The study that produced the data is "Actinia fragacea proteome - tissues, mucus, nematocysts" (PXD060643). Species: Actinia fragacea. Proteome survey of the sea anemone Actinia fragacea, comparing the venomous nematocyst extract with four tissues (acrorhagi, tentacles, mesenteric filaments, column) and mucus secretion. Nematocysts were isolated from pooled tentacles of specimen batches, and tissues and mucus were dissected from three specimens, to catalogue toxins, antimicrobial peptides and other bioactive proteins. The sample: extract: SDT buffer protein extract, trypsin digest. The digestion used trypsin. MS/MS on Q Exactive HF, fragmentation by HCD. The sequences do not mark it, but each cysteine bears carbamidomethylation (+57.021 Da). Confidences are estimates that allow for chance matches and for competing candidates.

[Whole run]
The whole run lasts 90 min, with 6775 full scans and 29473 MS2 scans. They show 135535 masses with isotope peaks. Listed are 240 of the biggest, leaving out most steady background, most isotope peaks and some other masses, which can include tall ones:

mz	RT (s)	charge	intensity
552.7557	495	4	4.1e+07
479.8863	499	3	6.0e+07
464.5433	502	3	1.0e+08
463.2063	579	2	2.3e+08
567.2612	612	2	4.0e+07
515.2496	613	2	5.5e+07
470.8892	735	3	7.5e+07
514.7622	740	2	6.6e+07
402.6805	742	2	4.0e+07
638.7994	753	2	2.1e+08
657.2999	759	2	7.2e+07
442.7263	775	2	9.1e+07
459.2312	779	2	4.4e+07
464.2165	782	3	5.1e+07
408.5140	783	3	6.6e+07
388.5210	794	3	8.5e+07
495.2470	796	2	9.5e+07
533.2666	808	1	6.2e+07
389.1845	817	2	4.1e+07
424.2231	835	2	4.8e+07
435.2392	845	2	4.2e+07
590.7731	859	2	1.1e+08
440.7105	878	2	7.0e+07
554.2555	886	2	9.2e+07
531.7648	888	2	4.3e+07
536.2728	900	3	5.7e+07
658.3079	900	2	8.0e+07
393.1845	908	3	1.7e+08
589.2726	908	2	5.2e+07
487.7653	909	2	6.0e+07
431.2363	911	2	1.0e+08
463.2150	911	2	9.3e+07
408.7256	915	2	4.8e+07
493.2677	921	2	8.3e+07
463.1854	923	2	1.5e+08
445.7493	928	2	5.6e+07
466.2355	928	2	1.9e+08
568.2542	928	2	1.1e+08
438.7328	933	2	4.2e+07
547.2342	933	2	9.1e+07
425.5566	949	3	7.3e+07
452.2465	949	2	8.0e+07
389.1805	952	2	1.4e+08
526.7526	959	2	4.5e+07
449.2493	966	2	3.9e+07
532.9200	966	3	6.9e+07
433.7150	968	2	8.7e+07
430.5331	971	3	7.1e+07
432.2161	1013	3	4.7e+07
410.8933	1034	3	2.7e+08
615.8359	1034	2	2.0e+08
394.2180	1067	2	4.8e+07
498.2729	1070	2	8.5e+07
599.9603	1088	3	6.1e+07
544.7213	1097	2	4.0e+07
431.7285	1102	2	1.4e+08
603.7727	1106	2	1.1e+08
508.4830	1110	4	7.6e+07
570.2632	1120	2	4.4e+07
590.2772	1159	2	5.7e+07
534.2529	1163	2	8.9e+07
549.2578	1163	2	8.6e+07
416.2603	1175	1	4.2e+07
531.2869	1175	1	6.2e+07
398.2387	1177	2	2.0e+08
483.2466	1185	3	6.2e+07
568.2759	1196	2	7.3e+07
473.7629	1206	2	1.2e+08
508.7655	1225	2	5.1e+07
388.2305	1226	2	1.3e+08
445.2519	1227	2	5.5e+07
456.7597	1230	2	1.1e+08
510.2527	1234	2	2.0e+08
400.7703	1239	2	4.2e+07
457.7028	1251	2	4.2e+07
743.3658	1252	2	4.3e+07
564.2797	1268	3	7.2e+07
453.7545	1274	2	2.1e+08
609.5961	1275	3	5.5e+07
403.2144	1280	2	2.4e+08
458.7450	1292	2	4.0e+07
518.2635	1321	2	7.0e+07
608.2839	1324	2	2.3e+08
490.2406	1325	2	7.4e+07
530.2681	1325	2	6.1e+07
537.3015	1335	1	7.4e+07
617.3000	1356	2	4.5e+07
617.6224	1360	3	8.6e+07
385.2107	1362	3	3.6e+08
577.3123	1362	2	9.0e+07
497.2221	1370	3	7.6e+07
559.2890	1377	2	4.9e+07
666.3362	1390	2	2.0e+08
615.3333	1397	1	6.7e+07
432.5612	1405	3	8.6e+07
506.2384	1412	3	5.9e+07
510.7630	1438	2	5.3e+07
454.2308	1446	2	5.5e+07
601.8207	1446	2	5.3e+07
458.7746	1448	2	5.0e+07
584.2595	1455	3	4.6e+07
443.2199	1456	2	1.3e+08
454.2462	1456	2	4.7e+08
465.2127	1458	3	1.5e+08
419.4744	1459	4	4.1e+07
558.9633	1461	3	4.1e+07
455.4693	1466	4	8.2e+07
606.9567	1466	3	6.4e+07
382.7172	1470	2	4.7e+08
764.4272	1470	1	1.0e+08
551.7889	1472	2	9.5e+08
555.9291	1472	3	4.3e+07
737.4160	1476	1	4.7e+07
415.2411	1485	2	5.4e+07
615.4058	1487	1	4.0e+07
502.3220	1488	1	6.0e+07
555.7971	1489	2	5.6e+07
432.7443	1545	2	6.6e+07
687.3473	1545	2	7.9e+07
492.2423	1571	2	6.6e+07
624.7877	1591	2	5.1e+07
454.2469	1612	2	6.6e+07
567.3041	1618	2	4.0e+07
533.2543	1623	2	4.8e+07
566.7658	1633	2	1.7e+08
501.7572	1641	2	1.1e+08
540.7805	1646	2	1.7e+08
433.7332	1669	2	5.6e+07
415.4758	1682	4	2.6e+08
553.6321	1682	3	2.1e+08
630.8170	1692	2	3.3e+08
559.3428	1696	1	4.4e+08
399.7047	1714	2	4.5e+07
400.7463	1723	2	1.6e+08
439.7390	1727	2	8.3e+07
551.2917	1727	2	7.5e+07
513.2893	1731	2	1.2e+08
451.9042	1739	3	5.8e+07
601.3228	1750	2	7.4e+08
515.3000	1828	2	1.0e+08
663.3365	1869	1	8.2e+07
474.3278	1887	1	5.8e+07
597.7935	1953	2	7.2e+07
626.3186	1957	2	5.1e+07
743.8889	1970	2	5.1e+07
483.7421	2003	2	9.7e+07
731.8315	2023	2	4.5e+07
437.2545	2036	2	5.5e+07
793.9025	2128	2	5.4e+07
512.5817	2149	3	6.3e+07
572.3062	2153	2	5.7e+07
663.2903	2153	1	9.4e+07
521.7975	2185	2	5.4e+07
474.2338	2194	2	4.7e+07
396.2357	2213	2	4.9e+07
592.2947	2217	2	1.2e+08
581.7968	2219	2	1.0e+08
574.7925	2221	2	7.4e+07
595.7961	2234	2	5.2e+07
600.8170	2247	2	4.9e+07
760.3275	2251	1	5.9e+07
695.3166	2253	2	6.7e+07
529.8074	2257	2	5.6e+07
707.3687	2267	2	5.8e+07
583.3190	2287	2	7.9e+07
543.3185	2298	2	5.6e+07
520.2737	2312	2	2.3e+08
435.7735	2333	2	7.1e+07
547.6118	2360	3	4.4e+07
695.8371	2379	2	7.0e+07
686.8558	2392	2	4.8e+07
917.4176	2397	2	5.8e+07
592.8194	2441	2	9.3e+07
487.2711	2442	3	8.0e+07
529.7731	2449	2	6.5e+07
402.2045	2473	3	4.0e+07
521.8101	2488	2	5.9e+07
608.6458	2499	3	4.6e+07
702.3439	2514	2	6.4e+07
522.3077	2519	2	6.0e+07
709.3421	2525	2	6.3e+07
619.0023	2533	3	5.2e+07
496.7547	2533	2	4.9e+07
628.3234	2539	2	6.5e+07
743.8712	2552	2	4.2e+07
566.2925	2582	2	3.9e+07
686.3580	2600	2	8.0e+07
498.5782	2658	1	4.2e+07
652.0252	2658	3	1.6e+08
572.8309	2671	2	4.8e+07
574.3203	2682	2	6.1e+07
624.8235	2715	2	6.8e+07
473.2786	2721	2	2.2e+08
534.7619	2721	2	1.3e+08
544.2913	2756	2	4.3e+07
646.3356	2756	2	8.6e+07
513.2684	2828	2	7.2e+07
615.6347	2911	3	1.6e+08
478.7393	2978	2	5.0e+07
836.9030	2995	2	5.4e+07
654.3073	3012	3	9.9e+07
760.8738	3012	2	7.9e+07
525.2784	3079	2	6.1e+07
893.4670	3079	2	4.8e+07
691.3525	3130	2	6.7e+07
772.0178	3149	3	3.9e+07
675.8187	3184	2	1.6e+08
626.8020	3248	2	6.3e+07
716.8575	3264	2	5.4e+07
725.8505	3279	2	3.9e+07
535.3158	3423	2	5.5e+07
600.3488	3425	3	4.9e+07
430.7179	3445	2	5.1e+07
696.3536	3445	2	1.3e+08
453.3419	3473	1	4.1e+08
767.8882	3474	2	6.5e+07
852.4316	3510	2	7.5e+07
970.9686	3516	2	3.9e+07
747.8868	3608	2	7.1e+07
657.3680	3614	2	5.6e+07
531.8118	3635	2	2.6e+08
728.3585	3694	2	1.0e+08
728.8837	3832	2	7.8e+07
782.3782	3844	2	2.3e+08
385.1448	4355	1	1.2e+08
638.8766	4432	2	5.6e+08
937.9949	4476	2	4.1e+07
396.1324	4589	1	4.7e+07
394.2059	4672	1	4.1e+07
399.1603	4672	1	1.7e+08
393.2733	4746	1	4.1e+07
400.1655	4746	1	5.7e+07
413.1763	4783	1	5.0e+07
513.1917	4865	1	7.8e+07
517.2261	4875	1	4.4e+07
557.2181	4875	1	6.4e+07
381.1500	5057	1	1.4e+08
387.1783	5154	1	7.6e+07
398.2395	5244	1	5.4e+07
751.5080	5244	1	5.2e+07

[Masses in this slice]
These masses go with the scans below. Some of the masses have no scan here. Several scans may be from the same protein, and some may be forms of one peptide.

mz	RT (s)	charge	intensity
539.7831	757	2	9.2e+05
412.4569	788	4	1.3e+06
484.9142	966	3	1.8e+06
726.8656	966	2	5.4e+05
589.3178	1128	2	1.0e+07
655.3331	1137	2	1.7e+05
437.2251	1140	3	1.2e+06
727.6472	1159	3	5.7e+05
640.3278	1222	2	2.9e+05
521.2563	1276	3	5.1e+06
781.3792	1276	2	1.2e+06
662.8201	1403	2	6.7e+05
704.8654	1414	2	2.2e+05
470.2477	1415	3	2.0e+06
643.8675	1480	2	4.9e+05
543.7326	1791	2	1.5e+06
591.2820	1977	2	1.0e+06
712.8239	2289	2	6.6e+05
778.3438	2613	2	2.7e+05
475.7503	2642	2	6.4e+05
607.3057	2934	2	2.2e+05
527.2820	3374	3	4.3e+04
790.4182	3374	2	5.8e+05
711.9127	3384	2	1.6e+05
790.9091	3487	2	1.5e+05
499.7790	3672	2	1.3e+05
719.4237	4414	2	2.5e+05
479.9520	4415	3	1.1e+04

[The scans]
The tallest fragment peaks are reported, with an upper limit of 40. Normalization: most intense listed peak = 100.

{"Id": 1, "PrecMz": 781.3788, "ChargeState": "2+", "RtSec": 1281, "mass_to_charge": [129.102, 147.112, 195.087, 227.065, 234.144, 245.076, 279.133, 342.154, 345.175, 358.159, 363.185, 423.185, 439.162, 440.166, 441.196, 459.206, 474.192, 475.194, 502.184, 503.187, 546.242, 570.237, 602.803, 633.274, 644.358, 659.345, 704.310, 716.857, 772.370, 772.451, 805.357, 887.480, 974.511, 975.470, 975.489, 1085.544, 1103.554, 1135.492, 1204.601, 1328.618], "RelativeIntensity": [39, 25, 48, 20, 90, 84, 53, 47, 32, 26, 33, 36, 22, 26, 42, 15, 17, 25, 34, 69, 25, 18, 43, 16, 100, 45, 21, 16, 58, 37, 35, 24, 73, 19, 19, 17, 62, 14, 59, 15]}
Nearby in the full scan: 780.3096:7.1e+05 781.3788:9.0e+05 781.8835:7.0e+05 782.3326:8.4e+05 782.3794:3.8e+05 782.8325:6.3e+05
Fragment assignments:
147.112 y(1) +K
234.144 y(2) +S
363.185 y(3) +E
644.358 y(6) +PAI
772.451 y(7) +K
887.480 y(8) +D
974.511 y(9) +S
1103.554 y(10) +E
1204.601 y(11) +T
602.803 y(11)²⁺
659.345 y(12)²⁺ +L
716.857 y(13)²⁺ +D
245.076 b(2) +ED
358.159 b(3) +L
459.206 b(4) +T
1328.618 b(12)
129.102 y(1)-H2O
345.175 y(3)-H2O
1085.544 y(10)-H2O
227.065 b(2)-H2O
441.196 b(4)-H2O
570.237 b(5)-H2O
772.370 prec-H2O²⁺
Putative peptide: EDLTESDKPAIESK (99%)

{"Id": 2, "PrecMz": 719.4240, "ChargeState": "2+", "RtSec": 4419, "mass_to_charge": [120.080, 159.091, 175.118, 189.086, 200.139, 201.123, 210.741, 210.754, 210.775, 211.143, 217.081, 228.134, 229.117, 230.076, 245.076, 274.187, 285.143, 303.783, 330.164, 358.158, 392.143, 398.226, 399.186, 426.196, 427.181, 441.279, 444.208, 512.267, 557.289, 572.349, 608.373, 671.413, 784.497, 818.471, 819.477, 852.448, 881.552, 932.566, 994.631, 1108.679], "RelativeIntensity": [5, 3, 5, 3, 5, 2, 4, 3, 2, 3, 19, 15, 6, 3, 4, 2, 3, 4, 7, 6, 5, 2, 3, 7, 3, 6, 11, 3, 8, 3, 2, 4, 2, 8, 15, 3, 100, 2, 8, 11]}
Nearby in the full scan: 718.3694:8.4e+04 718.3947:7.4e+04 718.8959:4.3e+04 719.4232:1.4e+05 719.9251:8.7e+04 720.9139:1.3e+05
Fragment assignments:
175.118 y(1) +R
274.187 y(2) +V
572.349 y(5) +NAL
671.413 y(6) +V
784.497 y(7) +I
881.552 y(8) +P
441.279 y(8)²⁺
994.631 y(9) +L
1108.679 y(10) +N
217.081 b(2) +SE
330.164 b(3) +I
444.208 b(4) +N
557.289 b(5) +L
426.196 b(4)-H2O
427.181 b(4)-NH3
189.086 a(2)
200.139 internal IN-CO
211.143 internal LP
228.134 internal IN
608.373 internal PIVNAL
Putative peptide: SEINLPIVNALVR (99%)

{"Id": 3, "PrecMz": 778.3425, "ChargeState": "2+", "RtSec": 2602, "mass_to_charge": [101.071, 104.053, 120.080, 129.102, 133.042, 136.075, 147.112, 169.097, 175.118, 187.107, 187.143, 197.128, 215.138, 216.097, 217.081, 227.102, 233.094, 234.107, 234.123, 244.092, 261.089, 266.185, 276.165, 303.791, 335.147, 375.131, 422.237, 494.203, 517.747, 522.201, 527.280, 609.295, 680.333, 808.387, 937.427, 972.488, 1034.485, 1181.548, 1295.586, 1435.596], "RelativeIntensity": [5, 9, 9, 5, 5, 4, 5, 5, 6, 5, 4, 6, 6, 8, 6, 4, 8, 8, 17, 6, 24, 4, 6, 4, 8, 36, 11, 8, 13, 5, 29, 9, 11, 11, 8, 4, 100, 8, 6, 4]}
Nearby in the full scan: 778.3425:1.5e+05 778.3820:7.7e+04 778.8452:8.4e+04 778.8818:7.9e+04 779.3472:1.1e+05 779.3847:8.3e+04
Fragment assignments:
175.118 y(1) +R
276.165 y(2) +T
609.295 y(5) +GFE
680.333 y(6) +A
808.387 y(7) +Q
937.427 y(8) +E
1034.485 y(9) +P
517.747 y(9)²⁺
1181.548 y(10) +F
1295.586 y(11) +N
261.089 b(2) +ME
375.131 b(3) +N
522.201 b(4) +F
233.094 a(2)
494.203 a(4)
216.097 internal EN-CO
227.102 internal PE
244.092 internal EN
101.071 immonium Q
104.053 immonium M
120.080 immonium F
Putative peptide: MENFPEQAGFETR (99%)

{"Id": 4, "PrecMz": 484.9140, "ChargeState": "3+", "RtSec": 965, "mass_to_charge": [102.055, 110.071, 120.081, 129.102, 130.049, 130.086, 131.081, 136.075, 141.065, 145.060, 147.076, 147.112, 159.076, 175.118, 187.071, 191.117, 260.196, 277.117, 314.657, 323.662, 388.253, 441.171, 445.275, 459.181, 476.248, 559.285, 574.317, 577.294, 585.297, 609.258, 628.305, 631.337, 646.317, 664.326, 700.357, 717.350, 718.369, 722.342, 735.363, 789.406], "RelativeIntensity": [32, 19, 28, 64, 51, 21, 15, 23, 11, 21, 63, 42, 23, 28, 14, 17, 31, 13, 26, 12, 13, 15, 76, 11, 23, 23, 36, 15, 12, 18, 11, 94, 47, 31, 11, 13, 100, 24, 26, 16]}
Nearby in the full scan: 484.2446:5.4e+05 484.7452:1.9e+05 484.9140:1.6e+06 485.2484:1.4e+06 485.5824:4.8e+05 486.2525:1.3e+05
Fragment assignments:
147.112 y(1) +K
260.196 y(2) +I
388.253 y(4) +GA
445.275 y(5) +G
574.317 y(6) +E
631.337 y(7) +G
718.369 y(8) +S
789.406 y(9) +A
476.248 b(4)
577.294 b(5) +T
664.326 b(6) +S
735.363 b(7) +A
129.102 y(1)-H2O
130.086 y(1)-NH3
700.357 y(8)-H2O
559.285 b(5)-H2O
646.317 b(6)-H2O
323.662 b(6)-H2O²⁺
717.350 b(7)-H2O
131.081 internal SA-CO
141.065 internal SA-H2O
145.060 internal SG
159.076 internal SA
187.071 internal GE
277.117 internal FE
102.055 immonium E
120.081 immonium F
Putative peptide: KAFETSASGEGGAIK (99%)

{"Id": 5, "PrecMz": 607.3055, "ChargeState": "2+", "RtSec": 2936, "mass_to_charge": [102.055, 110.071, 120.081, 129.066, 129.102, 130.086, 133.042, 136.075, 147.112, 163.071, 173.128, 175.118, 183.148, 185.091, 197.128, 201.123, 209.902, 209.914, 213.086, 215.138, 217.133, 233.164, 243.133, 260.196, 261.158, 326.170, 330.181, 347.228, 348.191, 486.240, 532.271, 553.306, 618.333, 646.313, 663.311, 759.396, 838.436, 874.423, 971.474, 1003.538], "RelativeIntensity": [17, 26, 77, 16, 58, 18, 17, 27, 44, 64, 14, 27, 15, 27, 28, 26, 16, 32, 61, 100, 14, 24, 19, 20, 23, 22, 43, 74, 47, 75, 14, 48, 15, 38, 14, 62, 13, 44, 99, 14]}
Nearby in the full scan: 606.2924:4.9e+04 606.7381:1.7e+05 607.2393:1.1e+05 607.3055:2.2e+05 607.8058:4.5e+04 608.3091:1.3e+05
Fragment assignments:
175.118 y(1) +R
532.271 y(4) +ELD
646.313 y(5) +N
759.396 y(6) +L
874.423 y(7) +D
971.474 y(8) +P
486.240 y(8)²⁺
243.133 b(2) +EI
102.055 a(1)
215.138 a(2)
326.170 internal IPD
Putative peptide: EIPDLNELDR (99%)

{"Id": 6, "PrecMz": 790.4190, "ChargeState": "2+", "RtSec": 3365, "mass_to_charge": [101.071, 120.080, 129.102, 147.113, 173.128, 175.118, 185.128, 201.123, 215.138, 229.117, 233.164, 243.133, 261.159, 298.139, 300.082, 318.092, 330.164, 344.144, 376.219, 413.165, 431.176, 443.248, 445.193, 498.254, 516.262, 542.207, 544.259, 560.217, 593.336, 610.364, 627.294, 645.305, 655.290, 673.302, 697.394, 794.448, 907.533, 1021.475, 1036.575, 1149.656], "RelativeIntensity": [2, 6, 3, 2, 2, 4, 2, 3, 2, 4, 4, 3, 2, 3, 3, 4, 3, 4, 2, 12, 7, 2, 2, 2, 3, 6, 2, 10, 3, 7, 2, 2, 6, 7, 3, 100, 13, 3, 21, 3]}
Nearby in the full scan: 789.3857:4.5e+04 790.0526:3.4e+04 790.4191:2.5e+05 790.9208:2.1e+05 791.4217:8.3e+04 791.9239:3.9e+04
Fragment assignments:
175.118 y(1) +R
610.364 y(5)
697.394 y(6) +S
794.448 y(7) +P
907.533 y(8) +I
1036.575 y(9) +E
1149.656 y(10) +I
229.117 b(2) +ID
344.144 b(3) +D
431.176 b(4) +S
544.259 b(5) +I
673.302 b(6) +E
593.336 y(5)-NH3
413.165 b(4)-H2O
655.290 b(6)-H2O
201.123 a(2)
516.262 a(5)
645.305 a(6)
215.138 internal IE-CO
243.133 internal IE
300.082 internal DDS-H2O
318.092 internal DDS
330.164 internal SIE
443.248 internal SIEI
445.193 internal DSIE
101.071 immonium Q
Putative peptide: IDDSIEIPSPPLQR (99%)

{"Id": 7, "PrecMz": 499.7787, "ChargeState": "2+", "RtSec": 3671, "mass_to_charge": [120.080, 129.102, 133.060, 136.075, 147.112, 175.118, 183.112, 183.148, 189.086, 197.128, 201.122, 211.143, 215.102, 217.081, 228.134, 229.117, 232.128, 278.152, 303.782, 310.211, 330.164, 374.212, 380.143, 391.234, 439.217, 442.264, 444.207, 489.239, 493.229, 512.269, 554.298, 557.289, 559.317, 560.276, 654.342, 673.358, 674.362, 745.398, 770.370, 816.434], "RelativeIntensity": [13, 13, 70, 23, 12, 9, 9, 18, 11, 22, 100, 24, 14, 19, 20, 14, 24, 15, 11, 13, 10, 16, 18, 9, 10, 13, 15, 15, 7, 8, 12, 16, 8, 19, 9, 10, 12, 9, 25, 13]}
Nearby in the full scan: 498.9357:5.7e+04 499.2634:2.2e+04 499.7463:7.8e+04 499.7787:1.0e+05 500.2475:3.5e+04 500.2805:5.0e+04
Compared with scan 2, this peptide measures about 439.29 Da lighter. Recurring here: that scan's b(2), b(3), b(4) and b(5). Moved by the same mass: scan 2's y(5) to 133.060 (y(1) here), y(6) to 232.128 (y(2) here), y(8) to 442.264 (y(4) here).
Fragment assignments:
133.060 y(1) +N
232.128 y(2) +V
442.264 y(4) +PI
217.081 b(2) +SE
330.164 b(3) +I
444.207 b(4) +N
557.289 b(5) +L
654.342 b(6) +P
215.102 y(2)-NH3
189.086 a(2)
310.211 internal PIV
Putative peptide: SEINLPIVN (99%)

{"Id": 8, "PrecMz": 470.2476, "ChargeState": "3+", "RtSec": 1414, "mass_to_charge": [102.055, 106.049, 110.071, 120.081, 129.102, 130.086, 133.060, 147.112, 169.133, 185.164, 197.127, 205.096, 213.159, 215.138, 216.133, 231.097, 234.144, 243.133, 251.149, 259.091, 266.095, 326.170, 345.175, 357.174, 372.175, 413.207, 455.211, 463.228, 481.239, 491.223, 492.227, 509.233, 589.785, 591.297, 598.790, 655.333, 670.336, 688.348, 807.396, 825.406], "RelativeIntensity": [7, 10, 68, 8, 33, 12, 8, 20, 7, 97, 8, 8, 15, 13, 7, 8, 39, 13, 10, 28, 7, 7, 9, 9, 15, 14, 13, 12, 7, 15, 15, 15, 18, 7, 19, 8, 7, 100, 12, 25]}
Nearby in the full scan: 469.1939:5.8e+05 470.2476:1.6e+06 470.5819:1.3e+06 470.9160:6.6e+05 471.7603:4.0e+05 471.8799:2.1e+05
Fragment assignments:
147.112 y(1) +K
234.144 y(2) +S
492.227 y(4) +EE
591.297 y(5) +V
688.348 y(6) +P
825.406 y(7) +H
413.207 y(7)²⁺
598.790 y(10)²⁺ +EEI
655.333 y(11)²⁺ +I
213.159 b(2) +VI
129.102 y(1)-H2O
130.086 y(1)-NH3
216.133 y(2)-H2O
345.175 y(3)-H2O
670.336 y(6)-H2O
807.396 y(7)-H2O
589.785 y(10)-H2O²⁺
185.164 a(2)
169.133 internal PV-CO
197.127 internal PV
215.138 internal IE-CO
231.097 internal EE-CO
243.133 internal IE
251.149 internal IH
259.091 internal EE
326.170 internal PVE
372.175 internal IEE
455.211 internal PVEE
463.228 internal HPVE
509.233 internal EEIH
102.055 immonium E
110.071 immonium H
Putative peptide: VIEEIHPVEESK (99%)

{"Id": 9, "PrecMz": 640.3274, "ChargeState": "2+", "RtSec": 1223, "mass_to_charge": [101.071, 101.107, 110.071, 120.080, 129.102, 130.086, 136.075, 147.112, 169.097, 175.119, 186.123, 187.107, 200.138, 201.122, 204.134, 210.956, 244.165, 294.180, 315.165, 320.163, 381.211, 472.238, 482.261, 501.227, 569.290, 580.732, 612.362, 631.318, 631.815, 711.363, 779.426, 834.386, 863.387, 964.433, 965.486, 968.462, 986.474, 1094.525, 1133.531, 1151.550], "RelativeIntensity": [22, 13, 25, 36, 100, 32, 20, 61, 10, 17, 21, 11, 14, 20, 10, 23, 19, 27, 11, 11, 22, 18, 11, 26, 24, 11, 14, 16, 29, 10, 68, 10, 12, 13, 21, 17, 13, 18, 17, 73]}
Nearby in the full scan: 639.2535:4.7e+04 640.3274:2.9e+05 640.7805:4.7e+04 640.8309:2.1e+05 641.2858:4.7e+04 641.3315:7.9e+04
Fragment assignments: nothing assigned
Putative peptide: none found

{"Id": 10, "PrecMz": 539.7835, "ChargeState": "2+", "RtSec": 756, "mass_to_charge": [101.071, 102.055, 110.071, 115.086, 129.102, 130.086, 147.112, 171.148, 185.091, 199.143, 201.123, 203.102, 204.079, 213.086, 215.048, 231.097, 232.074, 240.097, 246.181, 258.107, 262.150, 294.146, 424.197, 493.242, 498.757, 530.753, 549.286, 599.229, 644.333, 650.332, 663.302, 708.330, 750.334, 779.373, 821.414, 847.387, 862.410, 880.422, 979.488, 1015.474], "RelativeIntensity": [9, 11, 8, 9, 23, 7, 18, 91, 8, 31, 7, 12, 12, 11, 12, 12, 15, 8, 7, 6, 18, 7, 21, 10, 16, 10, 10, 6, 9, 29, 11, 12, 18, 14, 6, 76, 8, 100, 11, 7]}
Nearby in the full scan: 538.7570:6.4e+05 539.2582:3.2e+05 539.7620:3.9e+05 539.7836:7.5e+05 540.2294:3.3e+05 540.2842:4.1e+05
Fragment assignments:
147.112 y(1) +K
246.181 y(2) +V
549.286 y(5) +SSE
650.332 y(6) +T
779.373 y(7) +E
880.422 y(8) +T
979.488 y(9) +V
199.143 b(2) +VV
129.102 y(1)-H2O
130.086 y(1)-NH3
862.410 y(8)-H2O
171.148 a(2)
201.123 internal VT
203.102 internal TE-CO
213.086 internal TE-H2O
231.097 internal TE
102.055 immonium E
Putative peptide: VVTETSSEVK (99%)

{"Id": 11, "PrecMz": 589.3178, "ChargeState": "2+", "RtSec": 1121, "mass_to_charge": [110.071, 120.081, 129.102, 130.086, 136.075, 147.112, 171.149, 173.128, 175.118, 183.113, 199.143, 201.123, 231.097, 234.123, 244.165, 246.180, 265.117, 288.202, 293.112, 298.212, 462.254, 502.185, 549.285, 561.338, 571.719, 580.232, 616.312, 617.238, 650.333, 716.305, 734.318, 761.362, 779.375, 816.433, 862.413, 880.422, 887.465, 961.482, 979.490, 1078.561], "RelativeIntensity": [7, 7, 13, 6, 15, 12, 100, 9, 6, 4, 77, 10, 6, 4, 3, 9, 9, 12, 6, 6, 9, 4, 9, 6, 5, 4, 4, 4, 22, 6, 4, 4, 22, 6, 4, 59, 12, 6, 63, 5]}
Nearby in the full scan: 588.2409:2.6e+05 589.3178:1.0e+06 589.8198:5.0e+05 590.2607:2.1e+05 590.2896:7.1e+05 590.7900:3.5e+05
Relative to scan 10, this peptide measures about 99.07 Da heavier. Shared peaks include scan 10's b(2), y(1), y(2), y(5), y(6), y(7), y(8) and y(9).
Fragment assignments:
147.112 y(1) +K
246.180 y(2) +V
462.254 y(4) +SE
549.285 y(5) +S
650.333 y(6) +T
779.375 y(7) +E
880.422 y(8) +T
979.490 y(9) +V
1078.561 y(10) +V
199.143 b(2) +VV
298.212 b(3) +V
129.102 y(1)-H2O
130.086 y(1)-NH3
761.362 y(7)-H2O
862.413 y(8)-H2O
961.482 y(9)-H2O
171.149 a(2)
173.128 internal VT-CO
183.113 internal VT-H2O
201.123 internal VT
231.097 internal TE
Putative peptide: VVVTETSSEVK (99%)

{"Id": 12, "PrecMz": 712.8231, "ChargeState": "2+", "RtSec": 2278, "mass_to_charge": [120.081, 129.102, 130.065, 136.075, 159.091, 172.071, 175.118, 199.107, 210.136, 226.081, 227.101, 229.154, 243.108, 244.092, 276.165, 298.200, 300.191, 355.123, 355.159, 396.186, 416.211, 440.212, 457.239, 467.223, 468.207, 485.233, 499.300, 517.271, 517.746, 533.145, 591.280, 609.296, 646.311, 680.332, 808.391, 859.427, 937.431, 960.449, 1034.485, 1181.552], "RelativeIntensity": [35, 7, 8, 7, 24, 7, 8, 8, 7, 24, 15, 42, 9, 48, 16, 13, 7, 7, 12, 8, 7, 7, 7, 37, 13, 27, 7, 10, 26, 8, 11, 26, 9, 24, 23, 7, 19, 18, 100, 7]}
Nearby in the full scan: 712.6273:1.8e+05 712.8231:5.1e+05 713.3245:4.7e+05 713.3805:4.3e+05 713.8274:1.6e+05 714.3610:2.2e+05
Relative to scan 3, the neutral mass is about 131.04 Da lighter. Recurring here: scan 3's y(2), y(5), y(6), y(7), y(8), y(9), y(9)²⁺ and y(10). Moved by the same mass: that scan's b(3) to 244.092 (b(2) here).
Fragment assignments:
175.118 y(1) +R
276.165 y(2) +T
609.296 y(5) +GFE
680.332 y(6) +A
808.391 y(7) +Q
937.431 y(8) +E
1034.485 y(9) +P
517.746 y(9)²⁺
1181.552 y(10) +F
591.280 y(10)²⁺
244.092 b(2) +EN
396.186 y(7)-NH3²⁺
226.081 b(2)-H2O
199.107 internal PE-CO
227.101 internal PE
355.159 internal PEQ
120.081 immonium F
Putative peptide: ENFPEQAGFETR (99%)

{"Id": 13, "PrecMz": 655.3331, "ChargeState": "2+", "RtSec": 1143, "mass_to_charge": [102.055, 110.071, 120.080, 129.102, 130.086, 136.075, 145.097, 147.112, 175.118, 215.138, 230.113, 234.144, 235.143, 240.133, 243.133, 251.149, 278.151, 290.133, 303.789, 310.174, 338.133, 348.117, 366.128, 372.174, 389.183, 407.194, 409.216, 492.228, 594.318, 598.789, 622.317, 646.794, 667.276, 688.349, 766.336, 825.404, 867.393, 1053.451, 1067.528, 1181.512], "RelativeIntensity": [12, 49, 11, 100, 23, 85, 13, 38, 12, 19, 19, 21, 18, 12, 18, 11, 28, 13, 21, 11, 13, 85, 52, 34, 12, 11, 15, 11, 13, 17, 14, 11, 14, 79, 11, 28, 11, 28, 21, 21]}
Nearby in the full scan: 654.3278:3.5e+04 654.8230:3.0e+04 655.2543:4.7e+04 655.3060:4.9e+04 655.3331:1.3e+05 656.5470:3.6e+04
Relative to scan 8, the neutral mass is about 99.07 Da lighter. The peaks in common include scan 8's y(1), y(2), y(4), y(6), y(7) and y(10)²⁺.
Fragment assignments:
147.112 y(1) +K
234.144 y(2) +S
492.228 y(4) +EE
688.349 y(6) +PV
825.404 y(7) +H
1067.528 y(9) +EI
598.789 y(10)²⁺ +E
243.133 b(2) +IE
372.174 b(3) +E
622.317 b(5) +IH
129.102 y(1)-H2O
130.086 y(1)-NH3
215.138 a(2)
594.318 a(5)
102.055 immonium E
110.071 immonium H
Putative peptide: IEEIHPVEESK (99%)

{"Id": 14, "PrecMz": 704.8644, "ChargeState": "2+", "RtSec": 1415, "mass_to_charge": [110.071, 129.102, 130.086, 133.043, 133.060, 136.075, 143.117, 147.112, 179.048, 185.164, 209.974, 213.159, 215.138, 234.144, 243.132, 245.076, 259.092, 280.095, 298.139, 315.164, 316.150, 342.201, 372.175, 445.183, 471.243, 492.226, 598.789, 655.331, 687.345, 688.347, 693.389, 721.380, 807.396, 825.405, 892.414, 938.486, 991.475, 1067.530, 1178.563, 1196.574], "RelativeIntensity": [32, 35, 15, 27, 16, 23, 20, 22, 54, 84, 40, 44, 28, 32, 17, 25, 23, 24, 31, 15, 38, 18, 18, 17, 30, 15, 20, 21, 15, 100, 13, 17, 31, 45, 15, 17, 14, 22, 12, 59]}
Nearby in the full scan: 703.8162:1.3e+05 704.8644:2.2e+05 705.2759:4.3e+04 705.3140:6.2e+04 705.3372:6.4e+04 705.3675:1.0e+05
The same neutral mass as scan 8, at another charge and at about the same time. Shared peaks include scan 8's b(2), y(1), y(2), y(4), y(6), y(7), y(10)²⁺ and y(11)²⁺.
Fragment assignments:
147.112 y(1) +K
234.144 y(2) +S
492.226 y(4) +EE
688.347 y(6) +PV
825.405 y(7) +H
938.486 y(8) +I
1067.530 y(9) +E
1196.574 y(10) +E
598.789 y(10)²⁺
655.331 y(11)²⁺ +I
213.159 b(2) +VI
342.201 b(3) +E
471.243 b(4) +E
721.380 b(6) +IH
129.102 y(1)-H2O
130.086 y(1)-NH3
807.396 y(7)-H2O
1178.563 y(10)-H2O
185.164 a(2)
693.389 a(6)
215.138 internal IE-CO
243.132 internal IE
259.092 internal EE
372.175 internal IEE
110.071 immonium H
Putative peptide: VIEEIHPVEESK (90%)

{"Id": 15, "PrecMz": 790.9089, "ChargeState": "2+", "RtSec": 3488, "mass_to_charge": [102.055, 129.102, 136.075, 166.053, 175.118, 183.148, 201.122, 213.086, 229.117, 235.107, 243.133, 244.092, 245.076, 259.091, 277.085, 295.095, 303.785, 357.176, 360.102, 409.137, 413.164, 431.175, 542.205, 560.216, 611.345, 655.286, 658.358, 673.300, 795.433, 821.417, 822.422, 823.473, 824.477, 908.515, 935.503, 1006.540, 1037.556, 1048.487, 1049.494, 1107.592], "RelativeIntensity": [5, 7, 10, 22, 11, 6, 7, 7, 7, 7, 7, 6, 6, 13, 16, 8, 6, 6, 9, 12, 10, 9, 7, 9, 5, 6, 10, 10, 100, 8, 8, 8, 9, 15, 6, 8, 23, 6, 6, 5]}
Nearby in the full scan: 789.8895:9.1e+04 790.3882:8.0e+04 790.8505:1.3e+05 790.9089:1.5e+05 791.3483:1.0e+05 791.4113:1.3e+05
Against scan 6, this peptide measures about 0.98 Da heavier. Shared peaks include that scan's b(2), b(4), b(6) and y(1). Moved by the same mass: that scan's y(5) to 611.345, y(7) to 795.433, y(8) to 908.515, y(9) to 1037.556.
Fragment assignments:
175.118 y(1) +R
611.345 y(5)
795.433 y(7) +PS
908.515 y(8) +I
1037.556 y(9) +E
229.117 b(2) +ID
431.175 b(4) +DS
673.300 b(6) +IE
413.164 b(4)-H2O
655.286 b(6)-H2O
201.122 a(2)
243.133 internal IE
102.055 immonium E
Putative peptide: IDDSIEIPSPPLQ[+0.9840]R (95%)

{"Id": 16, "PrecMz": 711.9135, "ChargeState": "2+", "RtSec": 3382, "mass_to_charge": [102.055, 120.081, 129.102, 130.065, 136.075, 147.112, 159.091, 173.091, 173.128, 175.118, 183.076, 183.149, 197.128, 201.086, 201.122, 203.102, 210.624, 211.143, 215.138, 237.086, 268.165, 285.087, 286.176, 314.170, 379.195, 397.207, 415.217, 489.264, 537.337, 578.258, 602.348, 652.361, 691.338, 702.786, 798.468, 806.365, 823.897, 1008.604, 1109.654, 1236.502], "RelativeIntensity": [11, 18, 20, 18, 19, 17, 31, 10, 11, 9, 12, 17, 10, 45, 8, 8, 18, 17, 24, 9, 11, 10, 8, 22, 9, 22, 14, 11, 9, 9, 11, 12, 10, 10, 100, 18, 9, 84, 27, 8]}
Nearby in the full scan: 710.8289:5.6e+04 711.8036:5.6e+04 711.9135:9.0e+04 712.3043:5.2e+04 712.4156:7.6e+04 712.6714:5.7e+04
Fragment assignments:
147.112 y(1) +K
489.264 y(4) +QVD
602.348 y(5) +I
798.468 y(7) +PV
1008.604 y(9) +PI
1109.654 y(10) +T
201.086 b(2) +EA
314.170 b(3) +I
415.217 b(4) +T
129.102 y(1)-H2O
183.076 b(2)-H2O
397.207 b(4)-H2O
102.055 a(1)
173.091 a(2)
286.176 a(3)
183.149 internal PI-CO
197.128 internal PV
211.143 internal PI
215.138 internal IT
537.337 internal PVIQV
652.361 internal PVIQVD
Putative peptide: EAITPIPVIQVDK (99%)

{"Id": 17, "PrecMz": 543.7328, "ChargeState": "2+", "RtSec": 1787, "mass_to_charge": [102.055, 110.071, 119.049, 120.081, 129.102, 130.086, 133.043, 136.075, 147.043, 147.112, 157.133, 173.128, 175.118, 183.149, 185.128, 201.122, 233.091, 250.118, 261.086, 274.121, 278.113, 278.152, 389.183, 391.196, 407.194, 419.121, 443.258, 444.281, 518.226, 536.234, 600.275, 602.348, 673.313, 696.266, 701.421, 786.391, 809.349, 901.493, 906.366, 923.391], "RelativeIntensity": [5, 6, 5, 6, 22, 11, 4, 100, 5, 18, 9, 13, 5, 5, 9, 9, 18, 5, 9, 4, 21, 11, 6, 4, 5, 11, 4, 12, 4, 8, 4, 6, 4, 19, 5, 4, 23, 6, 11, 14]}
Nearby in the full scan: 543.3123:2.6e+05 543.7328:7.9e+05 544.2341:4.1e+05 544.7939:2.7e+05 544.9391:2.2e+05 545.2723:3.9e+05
Fragment assignments:
147.112 y(1) +K
278.152 y(2) +M
407.194 y(3) +E
536.234 y(4) +E
696.266 y(5) +C
809.349 y(6) +L
923.391 y(7) +N
278.113 b(2) +YN
391.196 b(3) +L
129.102 y(1)-H2O
130.086 y(1)-NH3
389.183 y(3)-H2O
518.226 y(4)-H2O
906.366 y(7)-NH3
261.086 b(2)-NH3
250.118 a(2)
274.121 internal LC
419.121 internal CEE
102.055 immonium E
133.043 immonium C(cam)
136.075 immonium Y
Putative peptide: YNLCEEMK (99%)

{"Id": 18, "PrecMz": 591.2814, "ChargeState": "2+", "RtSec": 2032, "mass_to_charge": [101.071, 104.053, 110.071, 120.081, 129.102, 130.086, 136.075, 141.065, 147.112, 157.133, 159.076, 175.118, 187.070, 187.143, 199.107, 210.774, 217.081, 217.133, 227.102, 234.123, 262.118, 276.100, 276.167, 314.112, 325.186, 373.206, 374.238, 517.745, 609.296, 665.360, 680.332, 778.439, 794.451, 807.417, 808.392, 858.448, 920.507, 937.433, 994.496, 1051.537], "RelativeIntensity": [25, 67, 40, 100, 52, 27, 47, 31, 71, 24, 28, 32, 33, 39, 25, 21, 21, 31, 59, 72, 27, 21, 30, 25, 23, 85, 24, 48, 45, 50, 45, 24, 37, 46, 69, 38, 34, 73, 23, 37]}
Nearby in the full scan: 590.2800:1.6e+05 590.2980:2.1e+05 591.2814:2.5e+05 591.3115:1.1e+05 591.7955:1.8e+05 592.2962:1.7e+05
Relative to scan 12, the neutral mass is about 243.08 Da lighter. Recurring here: that scan's y(1), y(2), y(5), y(6), y(7), y(8) and y(9)²⁺.
Fragment assignments:
175.118 y(1) +R
276.167 y(2) +T
609.296 y(5) +GFE
680.332 y(6) +A
808.392 y(7) +Q
937.433 y(8) +E
517.745 y(9)²⁺ +P
217.133 a(2)
101.071 immonium Q
120.081 immonium F
Putative peptide: FPEQAGFETR (99%)

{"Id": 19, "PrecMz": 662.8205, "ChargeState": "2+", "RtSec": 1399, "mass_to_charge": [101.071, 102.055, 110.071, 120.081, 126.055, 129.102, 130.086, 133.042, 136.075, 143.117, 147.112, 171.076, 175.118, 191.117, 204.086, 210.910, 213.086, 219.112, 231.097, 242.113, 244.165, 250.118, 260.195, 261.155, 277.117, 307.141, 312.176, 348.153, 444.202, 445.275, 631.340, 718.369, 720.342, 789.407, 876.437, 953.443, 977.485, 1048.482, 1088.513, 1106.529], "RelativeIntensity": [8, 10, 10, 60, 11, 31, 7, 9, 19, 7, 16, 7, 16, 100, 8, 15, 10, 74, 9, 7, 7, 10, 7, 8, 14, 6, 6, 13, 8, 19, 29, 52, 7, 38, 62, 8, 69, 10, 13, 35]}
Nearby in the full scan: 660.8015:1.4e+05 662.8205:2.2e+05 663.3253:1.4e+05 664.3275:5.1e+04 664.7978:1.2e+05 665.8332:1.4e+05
Against scan 4, this peptide measures about 128.09 Da lighter. Recurring here: that scan's y(1), y(2), y(5), y(7), y(8) and y(9). Moved by the same mass: that scan's b(4) to 348.153 (b(3) here).
Fragment assignments:
147.112 y(1) +K
260.195 y(2) +I
445.275 y(5) +GGA
631.340 y(7) +GE
718.369 y(8) +S
789.407 y(9) +A
876.437 y(10) +S
977.485 y(11) +T
1106.529 y(12) +E
219.112 b(2) +AF
348.153 b(3) +E
129.102 y(1)-H2O
130.086 y(1)-NH3
1088.513 y(12)-H2O
191.117 a(2)
213.086 internal ET-H2O
231.097 internal ET
277.117 internal FE
102.055 immonium E
120.081 immonium F
Putative peptide: AFETSASGEGGAIK (99%)

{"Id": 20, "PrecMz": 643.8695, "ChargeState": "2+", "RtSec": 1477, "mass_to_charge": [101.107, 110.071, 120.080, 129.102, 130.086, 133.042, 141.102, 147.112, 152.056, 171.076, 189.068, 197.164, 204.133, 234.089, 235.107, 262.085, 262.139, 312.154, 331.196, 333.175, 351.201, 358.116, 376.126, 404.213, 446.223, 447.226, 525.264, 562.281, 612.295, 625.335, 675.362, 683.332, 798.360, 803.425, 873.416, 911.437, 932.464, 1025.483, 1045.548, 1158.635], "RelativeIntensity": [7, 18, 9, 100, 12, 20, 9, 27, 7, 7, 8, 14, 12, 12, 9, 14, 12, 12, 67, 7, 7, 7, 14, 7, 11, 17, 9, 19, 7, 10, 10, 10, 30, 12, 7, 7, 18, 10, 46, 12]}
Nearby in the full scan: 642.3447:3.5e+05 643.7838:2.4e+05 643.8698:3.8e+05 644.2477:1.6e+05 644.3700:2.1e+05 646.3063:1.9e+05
Fragment assignments:
147.112 y(1) +K
262.139 y(2) +D
333.175 y(3) +A
404.213 y(4) +A
562.281 y(6) +GT
675.362 y(7) +L
803.425 y(8) +Q
932.464 y(9) +E
1045.548 y(10) +L
1158.635 y(11) +I
129.102 y(1)-H2O
130.086 y(1)-NH3
101.107 a(1)
Putative peptide: KILEQLGTAADK (99%)

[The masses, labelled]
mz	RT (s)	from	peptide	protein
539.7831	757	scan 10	VVTETSSEVK	Glutamic acid-rich protein-like (A0A6P8HPD5)
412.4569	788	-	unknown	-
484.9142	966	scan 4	KAFETSASGEGGAIK	Sorbitol dehydrogenase (A0A6P8HKA1)
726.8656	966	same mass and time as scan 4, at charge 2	KAFETSASGEGGAIK	Sorbitol dehydrogenase (A0A6P8HKA1)
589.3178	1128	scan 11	VVVTETSSEVK	Glutamic acid-rich protein-like (A0A6P8HPD5)
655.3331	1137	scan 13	IEEIHPVEESK	Glutamic acid-rich protein-like (A0A6P8HPD5)
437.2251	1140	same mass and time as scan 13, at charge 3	IEEIHPVEESK	Glutamic acid-rich protein-like (A0A6P8HPD5)
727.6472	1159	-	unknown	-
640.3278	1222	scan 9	unknown	-
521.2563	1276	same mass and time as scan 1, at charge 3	EDLTESDKPAIESK	Glutamic acid-rich protein-like (A0A6P8HPD5)
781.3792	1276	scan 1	EDLTESDKPAIESK	Glutamic acid-rich protein-like (A0A6P8HPD5)
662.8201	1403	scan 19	AFETSASGEGGAIK	Sorbitol dehydrogenase (A0A6P8HKA1)
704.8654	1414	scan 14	VIEEIHPVEESK	Glutamic acid-rich protein-like (A0A6P8HPD5)
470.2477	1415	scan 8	VIEEIHPVEESK	Glutamic acid-rich protein-like (A0A6P8HPD5)
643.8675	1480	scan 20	KILEQLGTAADK	Sorbitol dehydrogenase (A0A6P8HKA1)
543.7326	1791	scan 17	YNLCEEMK	Sorbitol dehydrogenase (A0A6P8HKA1)
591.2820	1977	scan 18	FPEQAGFETR	Glutamic acid-rich protein-like (A0A6P8HPD5)
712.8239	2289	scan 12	ENFPEQAGFETR	Glutamic acid-rich protein-like (A0A6P8HPD5)
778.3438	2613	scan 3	MENFPEQAGFETR	Glutamic acid-rich protein-like (A0A6P8HPD5)
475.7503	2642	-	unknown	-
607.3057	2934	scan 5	EIPDLNELDR	Glutamic acid-rich protein-like (A0A6P8HPD5)
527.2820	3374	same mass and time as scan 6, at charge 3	IDDSIEIPSPPLQR	Glutamic acid-rich protein-like (A0A6P8HPD5)
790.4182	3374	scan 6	IDDSIEIPSPPLQR	Glutamic acid-rich protein-like (A0A6P8HPD5)
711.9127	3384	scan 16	EAITPIPVIQVDK	Branchpoint-bridging protein (A0A6P8IBH1)
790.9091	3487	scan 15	IDDSIEIPSPPLQ[+0.9840]R	Glutamic acid-rich protein-like (A0A6P8HPD5)
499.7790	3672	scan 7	SEINLPIVN	Sorbitol dehydrogenase (A0A6P8HKA1)
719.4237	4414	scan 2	SEINLPIVNALVR	Sorbitol dehydrogenase (A0A6P8HKA1)
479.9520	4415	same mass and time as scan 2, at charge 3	SEINLPIVNALVR	Sorbitol dehydrogenase (A0A6P8HKA1)

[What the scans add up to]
- Scans 1, 3, 5, 6, 8, 10, 11, 12, 13, 14, 15 and 18: 10 peptides of Glutamic acid-rich protein-like (LOC116293607, A0A6P8HPD5, Actinia tenebrosa). These scans cover residues 151-161, 168-181, 265-277, 388-401, 415-426 and 674-683 of its 693 residues.
- Scans 2, 4, 7, 17, 19 and 20: 6 peptides of Sorbitol dehydrogenase (LOC116290256, A0A6P8HKA1, Actinia tenebrosa). These scans cover residues 108-115, 232-243, 275-287 and 330-344 of its 351 residues.